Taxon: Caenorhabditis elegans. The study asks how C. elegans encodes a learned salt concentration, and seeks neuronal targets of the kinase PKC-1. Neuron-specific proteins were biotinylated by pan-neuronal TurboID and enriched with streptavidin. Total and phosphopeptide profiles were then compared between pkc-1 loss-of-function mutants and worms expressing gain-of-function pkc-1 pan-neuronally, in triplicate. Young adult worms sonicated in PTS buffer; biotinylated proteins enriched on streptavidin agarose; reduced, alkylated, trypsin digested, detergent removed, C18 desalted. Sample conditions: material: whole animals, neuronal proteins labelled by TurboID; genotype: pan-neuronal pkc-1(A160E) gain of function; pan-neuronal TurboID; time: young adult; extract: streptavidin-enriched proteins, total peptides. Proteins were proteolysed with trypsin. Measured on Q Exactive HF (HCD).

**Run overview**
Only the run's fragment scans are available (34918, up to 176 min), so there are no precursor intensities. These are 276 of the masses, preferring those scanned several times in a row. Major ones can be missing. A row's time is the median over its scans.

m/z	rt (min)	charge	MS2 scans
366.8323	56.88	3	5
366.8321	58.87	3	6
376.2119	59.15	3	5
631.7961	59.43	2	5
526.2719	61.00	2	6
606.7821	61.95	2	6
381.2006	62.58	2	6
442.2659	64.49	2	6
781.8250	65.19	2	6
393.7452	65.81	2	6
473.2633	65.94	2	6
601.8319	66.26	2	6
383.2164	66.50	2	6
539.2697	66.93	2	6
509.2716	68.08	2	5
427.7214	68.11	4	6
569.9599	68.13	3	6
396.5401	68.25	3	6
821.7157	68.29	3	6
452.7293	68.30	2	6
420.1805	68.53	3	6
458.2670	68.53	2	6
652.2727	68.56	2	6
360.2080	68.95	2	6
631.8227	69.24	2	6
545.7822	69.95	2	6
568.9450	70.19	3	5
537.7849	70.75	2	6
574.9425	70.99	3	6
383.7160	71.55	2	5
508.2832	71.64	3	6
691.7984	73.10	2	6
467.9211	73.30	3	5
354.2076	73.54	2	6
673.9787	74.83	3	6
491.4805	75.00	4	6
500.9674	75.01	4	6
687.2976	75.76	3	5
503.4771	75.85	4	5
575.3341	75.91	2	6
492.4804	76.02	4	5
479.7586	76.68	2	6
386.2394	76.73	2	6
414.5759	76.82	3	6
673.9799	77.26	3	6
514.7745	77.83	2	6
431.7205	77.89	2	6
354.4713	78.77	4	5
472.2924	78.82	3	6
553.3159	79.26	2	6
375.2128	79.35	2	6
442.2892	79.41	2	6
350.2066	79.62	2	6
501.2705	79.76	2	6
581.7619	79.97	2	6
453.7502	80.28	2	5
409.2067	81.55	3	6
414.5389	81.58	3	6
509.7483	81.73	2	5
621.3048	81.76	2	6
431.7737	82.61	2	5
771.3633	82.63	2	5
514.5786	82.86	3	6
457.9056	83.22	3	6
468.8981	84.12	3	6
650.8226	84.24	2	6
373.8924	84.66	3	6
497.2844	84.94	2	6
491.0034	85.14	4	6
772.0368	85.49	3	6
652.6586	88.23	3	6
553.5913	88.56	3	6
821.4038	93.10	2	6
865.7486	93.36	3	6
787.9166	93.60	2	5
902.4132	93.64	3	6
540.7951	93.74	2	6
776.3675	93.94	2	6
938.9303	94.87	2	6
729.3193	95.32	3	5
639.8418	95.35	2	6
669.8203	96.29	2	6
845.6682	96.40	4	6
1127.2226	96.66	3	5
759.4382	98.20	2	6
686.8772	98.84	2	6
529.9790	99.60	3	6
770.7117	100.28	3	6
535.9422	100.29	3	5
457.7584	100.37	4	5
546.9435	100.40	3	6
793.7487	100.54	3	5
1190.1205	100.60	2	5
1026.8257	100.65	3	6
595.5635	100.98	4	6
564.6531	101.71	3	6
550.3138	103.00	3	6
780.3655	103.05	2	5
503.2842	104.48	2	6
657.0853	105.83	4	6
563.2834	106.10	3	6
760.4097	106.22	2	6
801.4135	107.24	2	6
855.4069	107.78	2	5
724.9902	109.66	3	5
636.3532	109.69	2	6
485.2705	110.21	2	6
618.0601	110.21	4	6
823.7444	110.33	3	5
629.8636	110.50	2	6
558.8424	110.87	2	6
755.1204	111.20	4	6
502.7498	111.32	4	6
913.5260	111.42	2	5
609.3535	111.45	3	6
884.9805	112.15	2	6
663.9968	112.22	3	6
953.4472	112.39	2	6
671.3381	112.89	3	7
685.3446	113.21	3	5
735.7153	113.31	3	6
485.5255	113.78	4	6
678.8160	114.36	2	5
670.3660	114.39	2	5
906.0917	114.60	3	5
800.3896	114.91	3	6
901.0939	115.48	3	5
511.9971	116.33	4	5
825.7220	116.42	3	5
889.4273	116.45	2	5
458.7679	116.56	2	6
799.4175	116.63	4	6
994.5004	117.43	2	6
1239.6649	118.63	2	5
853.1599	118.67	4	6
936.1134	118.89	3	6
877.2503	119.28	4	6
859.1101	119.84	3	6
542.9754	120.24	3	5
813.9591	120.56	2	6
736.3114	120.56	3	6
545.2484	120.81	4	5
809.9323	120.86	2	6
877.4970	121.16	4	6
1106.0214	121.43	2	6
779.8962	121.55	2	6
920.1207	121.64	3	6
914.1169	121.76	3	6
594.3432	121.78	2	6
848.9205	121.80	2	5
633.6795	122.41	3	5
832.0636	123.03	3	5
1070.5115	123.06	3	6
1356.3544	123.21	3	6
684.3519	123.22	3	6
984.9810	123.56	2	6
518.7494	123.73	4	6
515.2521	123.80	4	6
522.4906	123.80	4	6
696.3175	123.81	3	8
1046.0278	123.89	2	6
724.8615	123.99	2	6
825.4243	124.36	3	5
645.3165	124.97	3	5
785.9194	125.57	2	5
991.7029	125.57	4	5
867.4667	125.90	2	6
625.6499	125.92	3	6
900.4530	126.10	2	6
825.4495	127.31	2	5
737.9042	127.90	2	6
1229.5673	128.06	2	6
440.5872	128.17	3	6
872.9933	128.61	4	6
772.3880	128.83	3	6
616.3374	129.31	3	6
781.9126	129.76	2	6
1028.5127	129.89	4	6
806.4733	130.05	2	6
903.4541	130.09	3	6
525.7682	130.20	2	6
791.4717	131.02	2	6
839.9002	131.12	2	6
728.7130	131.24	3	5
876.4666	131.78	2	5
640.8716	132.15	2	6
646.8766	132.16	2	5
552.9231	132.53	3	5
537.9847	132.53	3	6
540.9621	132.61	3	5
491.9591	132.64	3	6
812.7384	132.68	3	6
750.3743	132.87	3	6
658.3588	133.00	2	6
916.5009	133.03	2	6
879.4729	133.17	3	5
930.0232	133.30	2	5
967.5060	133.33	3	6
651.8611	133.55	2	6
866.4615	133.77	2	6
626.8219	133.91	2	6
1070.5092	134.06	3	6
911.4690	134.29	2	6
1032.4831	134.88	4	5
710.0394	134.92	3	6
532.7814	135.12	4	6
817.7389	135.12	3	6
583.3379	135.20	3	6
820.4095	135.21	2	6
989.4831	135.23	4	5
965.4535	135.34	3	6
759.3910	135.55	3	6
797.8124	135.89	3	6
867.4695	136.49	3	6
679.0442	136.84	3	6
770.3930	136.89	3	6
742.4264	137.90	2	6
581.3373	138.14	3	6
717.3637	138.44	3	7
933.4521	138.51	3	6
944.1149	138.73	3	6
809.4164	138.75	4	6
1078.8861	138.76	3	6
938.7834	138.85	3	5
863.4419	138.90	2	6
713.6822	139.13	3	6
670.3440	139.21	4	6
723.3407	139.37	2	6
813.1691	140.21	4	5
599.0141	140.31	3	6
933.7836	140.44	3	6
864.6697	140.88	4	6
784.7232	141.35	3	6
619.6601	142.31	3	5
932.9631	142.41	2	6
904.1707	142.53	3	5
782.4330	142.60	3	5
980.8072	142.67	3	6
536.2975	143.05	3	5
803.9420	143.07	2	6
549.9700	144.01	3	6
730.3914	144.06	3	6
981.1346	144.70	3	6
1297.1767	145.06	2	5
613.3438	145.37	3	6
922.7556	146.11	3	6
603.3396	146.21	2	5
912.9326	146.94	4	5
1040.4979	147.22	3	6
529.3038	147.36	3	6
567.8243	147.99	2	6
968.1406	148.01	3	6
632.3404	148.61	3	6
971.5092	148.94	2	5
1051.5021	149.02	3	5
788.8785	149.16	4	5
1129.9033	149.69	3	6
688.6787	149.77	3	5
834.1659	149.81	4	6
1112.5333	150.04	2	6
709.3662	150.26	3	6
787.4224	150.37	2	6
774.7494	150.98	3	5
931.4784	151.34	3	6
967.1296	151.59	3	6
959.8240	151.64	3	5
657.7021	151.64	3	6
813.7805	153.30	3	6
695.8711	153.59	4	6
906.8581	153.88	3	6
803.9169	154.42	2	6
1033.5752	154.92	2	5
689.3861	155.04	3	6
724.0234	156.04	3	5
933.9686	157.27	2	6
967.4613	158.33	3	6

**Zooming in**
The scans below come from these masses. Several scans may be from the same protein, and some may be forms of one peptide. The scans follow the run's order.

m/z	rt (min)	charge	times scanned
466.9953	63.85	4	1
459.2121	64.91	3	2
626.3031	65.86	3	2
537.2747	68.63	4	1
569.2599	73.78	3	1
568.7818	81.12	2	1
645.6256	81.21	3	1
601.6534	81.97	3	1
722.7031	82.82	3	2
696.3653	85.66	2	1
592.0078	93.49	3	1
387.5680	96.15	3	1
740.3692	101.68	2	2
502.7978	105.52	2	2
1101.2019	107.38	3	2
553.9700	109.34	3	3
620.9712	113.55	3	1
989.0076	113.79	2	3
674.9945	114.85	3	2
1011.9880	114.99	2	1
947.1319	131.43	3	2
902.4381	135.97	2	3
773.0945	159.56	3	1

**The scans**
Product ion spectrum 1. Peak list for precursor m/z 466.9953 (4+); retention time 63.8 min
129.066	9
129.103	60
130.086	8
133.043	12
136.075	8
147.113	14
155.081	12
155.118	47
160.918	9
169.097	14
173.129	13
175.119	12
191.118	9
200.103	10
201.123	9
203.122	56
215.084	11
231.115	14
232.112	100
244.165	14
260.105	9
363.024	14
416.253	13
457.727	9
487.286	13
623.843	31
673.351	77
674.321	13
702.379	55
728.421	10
Hits: {"GAAFGSQPVAHNPHLHPK": 0.90}
Assignments: 129.066 -> b2, 129.103 -> y1-H2O, 130.086 -> y1-NH3, 147.113 -> y1, 191.118 -> y3++, 200.103 -> b3, 244.165 -> y2, 623.843 -> y11++, 728.421 -> y6

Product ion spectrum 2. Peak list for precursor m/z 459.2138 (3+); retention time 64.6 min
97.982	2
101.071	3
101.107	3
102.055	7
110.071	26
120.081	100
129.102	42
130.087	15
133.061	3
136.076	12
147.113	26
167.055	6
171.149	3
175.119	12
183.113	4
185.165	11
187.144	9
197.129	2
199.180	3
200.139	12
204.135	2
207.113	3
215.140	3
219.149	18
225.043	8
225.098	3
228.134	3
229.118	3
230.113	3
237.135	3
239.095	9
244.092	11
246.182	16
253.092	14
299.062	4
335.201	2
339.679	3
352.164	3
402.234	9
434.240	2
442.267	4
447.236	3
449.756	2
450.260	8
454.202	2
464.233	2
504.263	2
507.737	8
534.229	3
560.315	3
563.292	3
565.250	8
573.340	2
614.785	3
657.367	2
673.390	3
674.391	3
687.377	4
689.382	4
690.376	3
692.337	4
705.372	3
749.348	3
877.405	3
Hits: {"FVDHQNMEEVK": 0.99}
Assignments: 101.071 -> Imm-Q, 101.107 -> Imm-K, 102.055 -> Imm-E, 110.071 -> Imm-H, 120.081 -> Imm-F, 129.102 -> y1-H2O, 130.087 -> y1-NH3, 147.113 -> y1, 219.149 -> a2, 225.098 -> internal DH-CO, 229.118 -> internal EV, 246.182 -> y2, 253.092 -> internal DH, 504.263 -> y4, 507.737 -> y8++, 565.250 -> y9++, 614.785 -> y10++, 749.348 -> y6, 877.405 -> y7

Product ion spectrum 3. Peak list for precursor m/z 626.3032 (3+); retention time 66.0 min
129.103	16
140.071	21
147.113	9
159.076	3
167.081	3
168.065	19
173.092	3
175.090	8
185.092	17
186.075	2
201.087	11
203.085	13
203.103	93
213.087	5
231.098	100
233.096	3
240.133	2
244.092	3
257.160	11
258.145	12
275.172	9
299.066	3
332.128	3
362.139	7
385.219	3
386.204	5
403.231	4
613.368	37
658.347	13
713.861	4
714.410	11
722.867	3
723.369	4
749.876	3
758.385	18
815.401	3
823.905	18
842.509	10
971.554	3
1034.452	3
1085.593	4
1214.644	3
Hits: {"TEMAETENEKTPLQQK": 0.99}
Assignments: 129.103 -> y1-H2O, 147.113 -> y1, 173.092 -> internal AE-CO, 175.090 -> internal MA-CO, 201.087 -> internal AE, 203.085 -> internal MA, 203.103 -> a2, 213.087 -> b2-H2O, 231.098 -> b2, 244.092 -> internal EN, 257.160 -> y2-H2O, 258.145 -> y2-NH3, 275.172 -> y2, 332.128 -> internal EMA, 362.139 -> b3, 385.219 -> y3-H2O, 386.204 -> y3-NH3, 403.231 -> y3, 613.368 -> y5, 658.347 -> y11++, 713.861 -> y12-H2O++, 714.410 -> y6, 722.867 -> y12++, 723.369 -> y12++ isotope, 749.876 -> y13-NH3++, 758.385 -> y13++, 815.401 -> y14-NH3++, 823.905 -> y14++, 842.509 -> y7, 971.554 -> y8, 1085.593 -> y9, 1214.644 -> y10

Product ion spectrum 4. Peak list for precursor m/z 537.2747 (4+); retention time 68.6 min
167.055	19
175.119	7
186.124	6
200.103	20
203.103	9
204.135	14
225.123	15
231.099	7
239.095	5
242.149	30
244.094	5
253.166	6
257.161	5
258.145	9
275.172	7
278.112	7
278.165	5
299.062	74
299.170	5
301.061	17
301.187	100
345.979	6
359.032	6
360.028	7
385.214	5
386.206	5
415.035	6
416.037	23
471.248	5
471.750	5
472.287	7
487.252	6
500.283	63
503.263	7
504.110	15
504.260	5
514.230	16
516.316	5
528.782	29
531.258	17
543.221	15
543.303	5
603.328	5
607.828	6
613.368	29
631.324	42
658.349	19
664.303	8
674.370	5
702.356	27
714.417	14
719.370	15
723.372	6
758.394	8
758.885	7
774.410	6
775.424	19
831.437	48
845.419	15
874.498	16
Against scan 3, this peptide measures about 269.18 Da heavier. The peaks in common include that scan's y2, y5, y6, y11++ and y13++. Moved by the same mass: scan 3's b2 to 500.283 (b4 here), b3 to 631.324 (b5 here).
Hits: {"IRTEMAETENEKTPLQQK": 0.99}
Assignments: 186.124 -> b3++, 253.166 -> b2-NH3, 257.161 -> y2-H2O, 258.145 -> y2-NH3, 275.172 -> y2, 386.206 -> y3-NH3, 472.287 -> a4, 500.283 -> b4, 516.316 -> y4, 543.303 -> y9++, 603.328 -> a5, 607.828 -> y10++, 613.368 -> y5, 631.324 -> b5, 658.349 -> y11++, 674.370 -> a6, 702.356 -> b6, 714.417 -> y6, 758.394 -> y13++

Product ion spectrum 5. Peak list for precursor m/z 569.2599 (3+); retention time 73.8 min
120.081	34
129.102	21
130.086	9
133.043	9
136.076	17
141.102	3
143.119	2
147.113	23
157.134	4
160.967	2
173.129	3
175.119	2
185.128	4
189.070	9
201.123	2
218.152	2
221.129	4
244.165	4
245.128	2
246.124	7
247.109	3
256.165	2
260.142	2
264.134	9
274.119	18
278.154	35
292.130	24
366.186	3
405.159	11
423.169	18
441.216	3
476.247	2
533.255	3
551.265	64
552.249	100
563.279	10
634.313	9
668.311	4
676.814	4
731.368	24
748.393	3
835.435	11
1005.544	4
Hits: {"KSMSAYC[+57.0215]FPASGGSGAK": 0.90}
Assignments: 120.081 -> Imm-F, 129.102 -> y1-H2O, 130.086 -> y1-NH3, 133.043 -> Imm-C(cam), 136.076 -> Imm-Y, 147.113 -> y1, 201.123 -> y2-NH3, 218.152 -> y2, 366.186 -> y9++, 405.159 -> internal C[+57.0215]FP, 476.247 -> y6, 563.279 -> y7, 634.313 -> y8, 668.311 -> b6, 731.368 -> y9

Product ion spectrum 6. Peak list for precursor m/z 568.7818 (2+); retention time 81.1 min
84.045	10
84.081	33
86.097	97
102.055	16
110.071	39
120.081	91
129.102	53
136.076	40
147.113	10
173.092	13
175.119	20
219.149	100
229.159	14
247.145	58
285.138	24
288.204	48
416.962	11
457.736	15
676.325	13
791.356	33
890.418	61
Hits: {"VFVDTDGDLR": 0.99}
Assignments: 86.097 -> Imm-L/I, 120.081 -> Imm-F, 175.119 -> y1, 219.149 -> a2, 247.145 -> b2, 288.204 -> y2, 676.325 -> y6, 791.356 -> y7, 890.418 -> y8

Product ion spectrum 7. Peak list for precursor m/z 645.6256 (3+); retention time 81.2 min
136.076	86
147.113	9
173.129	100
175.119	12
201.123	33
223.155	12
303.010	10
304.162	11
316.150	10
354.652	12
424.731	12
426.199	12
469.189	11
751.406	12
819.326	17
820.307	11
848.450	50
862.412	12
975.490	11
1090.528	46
Hits: unidentified

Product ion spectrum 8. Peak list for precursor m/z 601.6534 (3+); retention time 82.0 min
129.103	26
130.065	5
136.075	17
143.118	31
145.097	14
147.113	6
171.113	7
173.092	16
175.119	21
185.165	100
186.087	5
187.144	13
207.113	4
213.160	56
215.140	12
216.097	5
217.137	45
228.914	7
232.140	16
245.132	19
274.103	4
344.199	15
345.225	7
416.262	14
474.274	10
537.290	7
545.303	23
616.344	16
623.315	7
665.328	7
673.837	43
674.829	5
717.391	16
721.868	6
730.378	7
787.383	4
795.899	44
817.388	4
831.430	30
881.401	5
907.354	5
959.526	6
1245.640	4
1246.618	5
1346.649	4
Hits: {"VIMITGDNKNTAEAIGR": 0.99}
Assignments: 143.118 -> internal IG-CO, 145.097 -> internal TA-CO, 171.113 -> internal IG, 173.092 -> internal TA, 175.119 -> y1, 185.165 -> a2, 187.144 -> internal IT-CO, 213.160 -> b2, 215.140 -> internal IT, 216.097 -> internal NT, 217.137 -> internal IM-CO, 232.140 -> y2, 245.132 -> internal IM, 274.103 -> internal TGD, 344.199 -> b3, 345.225 -> y3, 416.262 -> y4, 537.290 -> y10++, 545.303 -> y5, 616.344 -> y6, 623.315 -> y12++, 665.328 -> y13-NH3++, 673.837 -> y13++, 717.391 -> y7, 721.868 -> y14-NH3++, 730.378 -> b7, 787.383 -> y15-NH3++, 795.899 -> y15++, 831.430 -> y8, 959.526 -> y9

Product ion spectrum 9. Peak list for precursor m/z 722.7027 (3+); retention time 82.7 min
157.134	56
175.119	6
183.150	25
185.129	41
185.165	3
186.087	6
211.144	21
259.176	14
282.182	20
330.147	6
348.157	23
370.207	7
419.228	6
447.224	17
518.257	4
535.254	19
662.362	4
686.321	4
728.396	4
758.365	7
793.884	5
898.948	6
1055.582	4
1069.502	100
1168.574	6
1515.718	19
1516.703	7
Hits: {"AIGQPIAPSYVPGTQSTHGER": 0.90}
Assignments: 157.134 -> a2, 175.119 -> y1, 183.150 -> internal PI-CO, 185.129 -> b2, 186.087 -> internal GQ, 211.144 -> internal PI, 282.182 -> internal PIA, 330.147 -> internal PSY-H2O, 348.157 -> internal PSY, 370.207 -> b4, 447.224 -> internal PSYV, 535.254 -> y10++, 686.321 -> y6, 758.365 -> y14++, 793.884 -> y15++, 898.948 -> y17++, 1069.502 -> y10, 1168.574 -> y11, 1515.718 -> y14

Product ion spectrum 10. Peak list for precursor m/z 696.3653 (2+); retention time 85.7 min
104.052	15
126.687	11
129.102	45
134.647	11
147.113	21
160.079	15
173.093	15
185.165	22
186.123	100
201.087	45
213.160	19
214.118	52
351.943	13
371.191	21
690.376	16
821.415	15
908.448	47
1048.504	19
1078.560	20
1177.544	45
Hits: {"AEIGISMGSGTAVAK": 0.99}
Assignments: 104.052 -> Imm-M, 129.102 -> y1-H2O, 147.113 -> y1, 173.093 -> a2, 201.087 -> b2, 371.191 -> b4, 690.376 -> y8, 821.415 -> y9, 908.448 -> y10, 1078.560 -> y12

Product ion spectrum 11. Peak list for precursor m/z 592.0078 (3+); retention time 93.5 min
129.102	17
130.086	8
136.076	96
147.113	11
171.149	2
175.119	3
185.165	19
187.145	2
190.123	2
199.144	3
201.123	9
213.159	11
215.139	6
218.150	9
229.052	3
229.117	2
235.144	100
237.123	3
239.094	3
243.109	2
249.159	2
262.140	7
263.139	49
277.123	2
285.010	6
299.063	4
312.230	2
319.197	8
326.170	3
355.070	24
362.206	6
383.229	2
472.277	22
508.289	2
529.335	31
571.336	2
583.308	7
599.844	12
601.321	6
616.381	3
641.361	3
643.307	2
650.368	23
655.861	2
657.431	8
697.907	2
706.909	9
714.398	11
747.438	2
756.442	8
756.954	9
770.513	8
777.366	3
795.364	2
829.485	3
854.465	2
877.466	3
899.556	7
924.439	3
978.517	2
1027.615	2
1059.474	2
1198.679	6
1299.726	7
Hits: {"YVVLTGNQELKPLTAK": 0.99}
Assignments: 129.102 -> y1-H2O, 130.086 -> y1-NH3, 136.076 -> Imm-Y, 147.113 -> y1, 171.149 -> internal VV-CO, 185.165 -> internal VL-CO, 187.145 -> internal LT-CO, 199.144 -> internal VV, 201.123 -> y2-NH3, 213.159 -> internal VL, 215.139 -> internal LT, 218.150 -> y2, 235.144 -> a2, 243.109 -> internal NQ, 263.139 -> b2, 312.230 -> internal VVL, 319.197 -> y3, 362.206 -> b3, 383.229 -> internal PLTA, 529.335 -> y5, 571.336 -> y10++, 599.844 -> y11++, 641.361 -> y12-H2O++, 650.368 -> y12++, 657.431 -> y6, 697.907 -> y13-H2O++, 706.909 -> y13++, 747.438 -> y14-H2O++, 756.442 -> y14++, 770.513 -> y7, 899.556 -> y8, 1027.615 -> y9, 1198.679 -> y11, 1299.726 -> y12

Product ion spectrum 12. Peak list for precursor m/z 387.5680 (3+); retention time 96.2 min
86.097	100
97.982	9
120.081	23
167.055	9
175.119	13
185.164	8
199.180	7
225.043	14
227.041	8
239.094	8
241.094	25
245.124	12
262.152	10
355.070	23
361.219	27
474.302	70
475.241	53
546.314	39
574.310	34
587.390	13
Hits: {"RGFNVLLVSR": 0.99}
Assignments: 86.097 -> Imm-L/I, 120.081 -> Imm-F, 175.119 -> y1, 245.124 -> y2-NH3, 262.152 -> y2, 361.219 -> y3, 474.302 -> y4, 475.241 -> b4, 546.314 -> a5, 574.310 -> b5, 587.390 -> y5

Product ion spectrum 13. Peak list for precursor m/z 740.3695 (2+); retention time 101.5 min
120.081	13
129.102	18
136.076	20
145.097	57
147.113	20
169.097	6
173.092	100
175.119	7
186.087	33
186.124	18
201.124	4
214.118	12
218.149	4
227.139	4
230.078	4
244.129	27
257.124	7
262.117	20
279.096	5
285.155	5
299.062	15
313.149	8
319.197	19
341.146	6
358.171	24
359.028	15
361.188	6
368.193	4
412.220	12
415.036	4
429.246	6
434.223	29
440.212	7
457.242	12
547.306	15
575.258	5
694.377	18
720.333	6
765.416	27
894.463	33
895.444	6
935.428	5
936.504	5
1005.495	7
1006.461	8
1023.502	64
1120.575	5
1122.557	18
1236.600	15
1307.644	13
Hits: {"TAANVEEAFIDTAK": 0.99}
Assignments: 120.081 -> Imm-F, 129.102 -> y1-H2O, 145.097 -> a2, 147.113 -> y1, 173.092 -> b2, 186.087 -> internal AN, 186.124 -> internal NV-CO, 201.124 -> y2-NH3, 214.118 -> internal NV, 218.149 -> y2, 244.129 -> b3, 257.124 -> internal AAN, 285.155 -> internal ANV, 319.197 -> y3, 341.146 -> b4-NH3, 358.171 -> b4, 429.246 -> a5, 434.223 -> y4, 440.212 -> b5-NH3, 457.242 -> b5, 547.306 -> y5, 694.377 -> y6, 765.416 -> y7, 894.463 -> y8, 1005.495 -> y9-H2O, 1006.461 -> y9-NH3, 1023.502 -> y9, 1122.557 -> y10, 1236.600 -> y11, 1307.644 -> y12

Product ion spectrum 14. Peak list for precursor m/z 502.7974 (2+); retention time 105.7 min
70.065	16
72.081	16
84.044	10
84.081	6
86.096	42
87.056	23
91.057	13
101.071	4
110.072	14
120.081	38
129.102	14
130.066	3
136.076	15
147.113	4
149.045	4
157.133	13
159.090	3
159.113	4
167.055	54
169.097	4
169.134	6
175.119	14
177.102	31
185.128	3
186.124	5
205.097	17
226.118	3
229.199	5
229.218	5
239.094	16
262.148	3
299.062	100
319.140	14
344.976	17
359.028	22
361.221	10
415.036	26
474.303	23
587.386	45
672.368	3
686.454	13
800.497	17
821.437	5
Compared with scan 12, this peptide measures about 156.10 Da lighter. Shared peaks include scan 12's y1, y2, y3, y4 and y5. Moved by the same mass: scan 12's b4 to 319.140 (b3 here).
Hits: {"GFNVLLVSR": 0.99}
Assignments: 72.081 -> Imm-V, 86.096 -> Imm-L/I, 87.056 -> Imm-N, 120.081 -> Imm-F, 175.119 -> y1, 177.102 -> a2, 205.097 -> b2, 262.148 -> y2, 319.140 -> b3, 361.221 -> y3, 474.303 -> y4, 587.386 -> y5, 686.454 -> y6, 800.497 -> y7

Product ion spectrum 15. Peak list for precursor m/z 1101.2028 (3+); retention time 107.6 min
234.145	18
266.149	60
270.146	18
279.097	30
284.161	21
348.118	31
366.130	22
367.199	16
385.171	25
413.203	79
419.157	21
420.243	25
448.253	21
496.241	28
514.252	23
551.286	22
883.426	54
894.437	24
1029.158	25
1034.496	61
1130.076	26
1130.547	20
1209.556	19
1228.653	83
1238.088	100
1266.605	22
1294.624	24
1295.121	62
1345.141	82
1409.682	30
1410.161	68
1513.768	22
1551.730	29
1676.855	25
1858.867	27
Hits: {"SLPSVETLGC[+57.0215]TSVIC[+57.0215]SDKTGTLTTNQMSVSK": 0.90}
Assignments: 234.145 -> y2, 266.149 -> internal PSV-H2O, 284.161 -> internal PSV, 367.199 -> b4-H2O, 413.203 -> internal PSVE, 420.243 -> y4, 514.252 -> internal PSVET, 551.286 -> y5, 894.437 -> y8, 1034.496 -> y29+++, 1209.556 -> y22++, 1238.088 -> y23++, 1294.624 -> y24++, 1295.121 -> y24++ isotope, 1345.141 -> y25++, 1409.682 -> y26++

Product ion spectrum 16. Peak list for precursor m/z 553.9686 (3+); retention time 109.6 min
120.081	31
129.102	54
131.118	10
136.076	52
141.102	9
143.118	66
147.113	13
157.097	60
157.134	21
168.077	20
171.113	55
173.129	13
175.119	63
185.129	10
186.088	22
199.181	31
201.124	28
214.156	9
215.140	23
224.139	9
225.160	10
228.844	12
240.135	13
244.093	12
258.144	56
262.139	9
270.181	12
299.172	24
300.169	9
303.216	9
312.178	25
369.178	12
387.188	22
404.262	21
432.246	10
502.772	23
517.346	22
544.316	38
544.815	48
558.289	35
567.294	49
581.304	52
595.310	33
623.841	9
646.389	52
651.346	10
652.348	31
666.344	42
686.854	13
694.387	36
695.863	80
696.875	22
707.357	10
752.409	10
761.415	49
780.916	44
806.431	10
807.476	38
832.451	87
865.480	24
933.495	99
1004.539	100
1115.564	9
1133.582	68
Hits: {"VGLSGLEATADEITKR": 0.99}
Assignments: 129.102 -> a2, 143.118 -> internal GL-CO, 157.097 -> b2, 171.113 -> internal GL, 173.129 -> internal LS-CO, 175.119 -> y1, 201.124 -> internal LS, 215.140 -> internal IT, 240.135 -> internal GLS-H2O, 258.144 -> internal GLS, 270.181 -> b3, 303.216 -> y2, 387.188 -> internal SGLE, 404.262 -> y3, 502.772 -> y9++, 517.346 -> y4, 558.289 -> y10-H2O++, 567.294 -> y10++, 623.841 -> y11++, 646.389 -> y5, 652.348 -> y12++, 686.854 -> y13-H2O++, 695.863 -> y13++, 752.409 -> y14++, 761.415 -> y6, 780.916 -> y15++, 832.451 -> y7, 933.495 -> y8, 1004.539 -> y9, 1115.564 -> y10-H2O, 1133.582 -> y10

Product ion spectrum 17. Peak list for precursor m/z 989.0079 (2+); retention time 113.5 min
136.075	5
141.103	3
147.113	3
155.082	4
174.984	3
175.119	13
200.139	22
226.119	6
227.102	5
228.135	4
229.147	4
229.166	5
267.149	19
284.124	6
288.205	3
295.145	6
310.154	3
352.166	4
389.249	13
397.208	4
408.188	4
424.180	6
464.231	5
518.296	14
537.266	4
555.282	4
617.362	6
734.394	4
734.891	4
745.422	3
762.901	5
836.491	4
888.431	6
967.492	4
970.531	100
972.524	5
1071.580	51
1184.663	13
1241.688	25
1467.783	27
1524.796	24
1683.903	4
Hits: {"FFGTGPEGLTPQQVETLR": 0.99}
Assignments: 155.082 -> internal GP, 175.119 -> y1, 200.139 -> internal QV-CO, 226.119 -> internal PQ, 227.102 -> internal PE, 228.135 -> internal QV, 267.149 -> a2, 284.124 -> internal GPE, 288.205 -> y2, 295.145 -> b2, 352.166 -> b3, 389.249 -> y3, 397.208 -> internal PEGL, 518.296 -> y4, 617.362 -> y5, 734.394 -> y13++, 734.891 -> y13++ isotope, 745.422 -> y6, 762.901 -> y14++, 888.431 -> b9-H2O, 970.531 -> y8, 1071.580 -> y9, 1184.663 -> y10, 1241.688 -> y11, 1467.783 -> y13, 1524.796 -> y14

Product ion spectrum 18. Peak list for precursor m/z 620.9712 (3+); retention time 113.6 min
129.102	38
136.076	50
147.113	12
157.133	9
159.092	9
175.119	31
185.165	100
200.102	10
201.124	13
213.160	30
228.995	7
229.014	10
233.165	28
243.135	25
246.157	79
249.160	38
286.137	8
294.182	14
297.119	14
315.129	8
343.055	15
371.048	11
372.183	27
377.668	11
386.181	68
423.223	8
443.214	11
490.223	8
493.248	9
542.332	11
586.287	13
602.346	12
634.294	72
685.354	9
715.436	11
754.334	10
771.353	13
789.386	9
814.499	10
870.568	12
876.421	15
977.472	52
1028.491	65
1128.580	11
Hits: {"RDTFNHLTSWLEDAR": 0.99}
Assignments: 159.092 -> Imm-W, 175.119 -> y1, 246.157 -> y2, 377.668 -> b6-NH3++, 386.181 -> b6++, 490.223 -> y4, 493.248 -> b8++, 586.287 -> y5-NH3, 634.294 -> b5, 754.334 -> b6-NH3, 771.353 -> b6, 789.386 -> y6, 876.421 -> y7, 977.472 -> y8
Probably mixed in: LVDDLVYEFK (2+, m/z 620.83): 147.113 -> y1, 213.160 -> b2, 294.182 -> y2, 423.223 -> y3, 443.214 -> b4, 685.354 -> y5, 1028.491 -> y8

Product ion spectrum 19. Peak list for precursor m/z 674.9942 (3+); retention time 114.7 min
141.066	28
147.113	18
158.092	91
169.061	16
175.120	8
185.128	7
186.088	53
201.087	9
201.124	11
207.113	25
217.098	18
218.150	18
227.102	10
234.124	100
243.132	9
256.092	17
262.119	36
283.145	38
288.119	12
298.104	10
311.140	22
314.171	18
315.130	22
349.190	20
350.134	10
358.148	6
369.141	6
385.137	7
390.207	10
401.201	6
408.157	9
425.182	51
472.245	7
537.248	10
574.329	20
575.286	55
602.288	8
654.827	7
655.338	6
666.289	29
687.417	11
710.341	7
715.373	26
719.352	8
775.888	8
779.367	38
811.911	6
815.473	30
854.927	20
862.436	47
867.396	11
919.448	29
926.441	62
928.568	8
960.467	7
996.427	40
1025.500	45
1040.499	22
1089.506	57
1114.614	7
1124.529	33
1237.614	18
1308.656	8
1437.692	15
Hits: {"NAESAIEALKEYEPEMAK": 0.99}
Assignments: 147.113 -> y1, 158.092 -> a2, 169.061 -> b2-NH3, 186.088 -> b2, 201.124 -> y2-NH3, 218.150 -> y2, 288.119 -> internal AES, 298.104 -> b3-NH3, 314.171 -> internal AIE, 315.130 -> b3, 349.190 -> y3, 385.137 -> b4-NH3, 401.201 -> internal ESAI, 575.286 -> y5, 654.827 -> y11++, 710.341 -> y12-H2O++, 719.352 -> y12++, 775.888 -> y13++, 854.927 -> y15++, 867.396 -> y7, 919.448 -> y16++, 996.427 -> y8, 1124.529 -> y9, 1237.614 -> y10, 1308.656 -> y11, 1437.692 -> y12
Probably mixed in: NFYFLEM[+15.9949]NTR (2+, m/z 675.81): 175.120 -> y1, 262.119 -> b2, 390.207 -> y3, 425.182 -> b3, 537.248 -> y4, 666.289 -> y5, 779.367 -> y6, 926.441 -> y7, 1089.506 -> y8

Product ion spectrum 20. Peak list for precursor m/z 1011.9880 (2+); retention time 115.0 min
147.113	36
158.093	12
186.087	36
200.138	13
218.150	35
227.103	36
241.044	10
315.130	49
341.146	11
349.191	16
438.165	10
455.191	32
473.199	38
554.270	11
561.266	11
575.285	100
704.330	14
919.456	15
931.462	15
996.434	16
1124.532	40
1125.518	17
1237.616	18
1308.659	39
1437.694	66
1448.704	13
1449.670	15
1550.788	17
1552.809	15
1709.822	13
Same neutral mass as scan 19, at another charge and at about the same time. The peaks in common include scan 19's y3, y5, y8, y9, y10, y11, y12 and y16++.
Hits: {"NAESAIEALKEYEPEMAK": 0.99}
Assignments: 147.113 -> y1, 158.093 -> a2, 186.087 -> b2, 200.138 -> y2-H2O, 218.150 -> y2, 227.103 -> internal EP, 315.130 -> b3, 349.191 -> y3, 455.191 -> b5-H2O, 473.199 -> b5, 575.285 -> y5, 704.330 -> y6, 919.456 -> y16++, 996.434 -> y8, 1124.532 -> y9, 1237.616 -> y10, 1308.659 -> y11, 1437.694 -> y12, 1448.704 -> b13, 1550.788 -> y13

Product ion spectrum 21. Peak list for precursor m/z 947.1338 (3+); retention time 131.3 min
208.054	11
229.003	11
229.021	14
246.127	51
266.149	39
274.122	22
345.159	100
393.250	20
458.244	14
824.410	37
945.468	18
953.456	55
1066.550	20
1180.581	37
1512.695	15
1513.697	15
Hits: {"C[+57.0215]LALGTIDTPVSVSNMNLEDSTQFVK": 0.90}
Assignments: 246.127 -> a2, 274.122 -> b2, 345.159 -> b3, 393.250 -> y3, 458.244 -> b4, 824.410 -> y7, 945.468 -> b9, 953.456 -> y8, 1066.550 -> y9, 1180.581 -> y10, 1512.695 -> y13, 1513.697 -> y13 isotope

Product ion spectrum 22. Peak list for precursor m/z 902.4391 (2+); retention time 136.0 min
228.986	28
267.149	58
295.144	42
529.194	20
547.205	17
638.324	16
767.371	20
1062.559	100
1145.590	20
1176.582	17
Hits: {"FFFEGNPVVESFTQR": 0.90}
Assignments: 267.149 -> a2, 295.144 -> b2, 638.324 -> y5, 767.371 -> y6, 1062.559 -> y9, 1176.582 -> y10

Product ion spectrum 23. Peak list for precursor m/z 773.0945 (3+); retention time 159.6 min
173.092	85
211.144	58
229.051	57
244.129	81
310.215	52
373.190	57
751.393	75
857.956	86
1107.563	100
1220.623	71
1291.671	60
Hits: {"TAAFLVPLVNAILQDGPDAVHR": 0.90}
Assignments: 173.092 -> b2, 211.144 -> internal PL, 244.129 -> b3, 310.215 -> internal LVP, 373.190 -> b4-H2O, 751.393 -> y7, 857.956 -> y16++, 1107.563 -> y10, 1220.623 -> y11, 1291.671 -> y12

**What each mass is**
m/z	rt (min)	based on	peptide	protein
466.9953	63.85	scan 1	GAAFGSQPVAHNPHLHPK	csn-3
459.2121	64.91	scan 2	FVDHQNMEEVK	dhs-9
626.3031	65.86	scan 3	TEMAETENEKTPLQQK	sca-1
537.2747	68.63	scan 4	IRTEMAETENEKTPLQQK	sca-1
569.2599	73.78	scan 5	KSMSAYC[+57.0215]FPASGGSGAK	sca-1
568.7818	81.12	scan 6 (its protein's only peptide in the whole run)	VFVDTDGDLR	Uridine kinase (H2L2A8) (rests on one peptide)
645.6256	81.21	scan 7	not assigned	-
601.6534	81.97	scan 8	VIMITGDNKNTAEAIGR	sca-1
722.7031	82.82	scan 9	AIGQPIAPSYVPGTQSTHGER	ugt-22
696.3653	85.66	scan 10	AEIGISMGSGTAVAK	sca-1
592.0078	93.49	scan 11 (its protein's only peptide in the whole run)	YVVLTGNQELKPLTAK	aqp-2 (rests on one peptide)
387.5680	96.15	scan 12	RGFNVLLVSR	let-767
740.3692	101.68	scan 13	TAANVEEAFIDTAK	unc-108
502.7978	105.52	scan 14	GFNVLLVSR	let-767
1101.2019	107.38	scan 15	SLPSVETLGC[+57.0215]TSVIC[+57.0215]SDKTGTLTTNQMSVSK	sca-1
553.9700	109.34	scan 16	VGLSGLEATADEITKR	dhs-9
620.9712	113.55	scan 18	RDTFNHLTSWLEDAR	unc-108
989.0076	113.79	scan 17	FFGTGPEGLTPQQVETLR	sca-1
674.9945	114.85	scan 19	NAESAIEALKEYEPEMAK	sca-1
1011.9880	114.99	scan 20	NAESAIEALKEYEPEMAK	sca-1
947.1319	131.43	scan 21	C[+57.0215]LALGTIDTPVSVSNMNLEDSTQFVK	sca-1
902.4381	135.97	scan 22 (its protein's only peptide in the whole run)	FFFEGNPVVESFTQR	nxf-1 (rests on one peptide)
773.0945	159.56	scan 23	TAAFLVPLVNAILQDGPDAVHR	laf-1

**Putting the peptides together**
- Scans 2 and 16: 2 peptides of Dehydrogenase/reductase SDR family member 1 (dhs-9, Q9N538). These scans cover residues 47-62 and 70-80 of its 319 residues.
- Scans 3, 4, 5, 8, 10, 15, 17, 19, 20 and 21: 9 peptides of Calcium-transporting ATPase (sca-1, G5EEK8). These scans cover residues 15-32, 113-130, 237-254, 337-367, 496-512, 562-587, 622-638 and 715-729 of its 1059 residues.
- Scans 12 and 14: 2 peptides of Very-long-chain 3-oxooacyl-coA reductase let-767 (let-767, Q09517). These scans cover residues 70-79 of its 316 residues.
- Scans 13 and 18: 2 peptides of Ras-related protein Rab-2 (unc-108, A0A2C9C2Y0). These scans cover residues 100-114 and 161-174 of its 223 residues.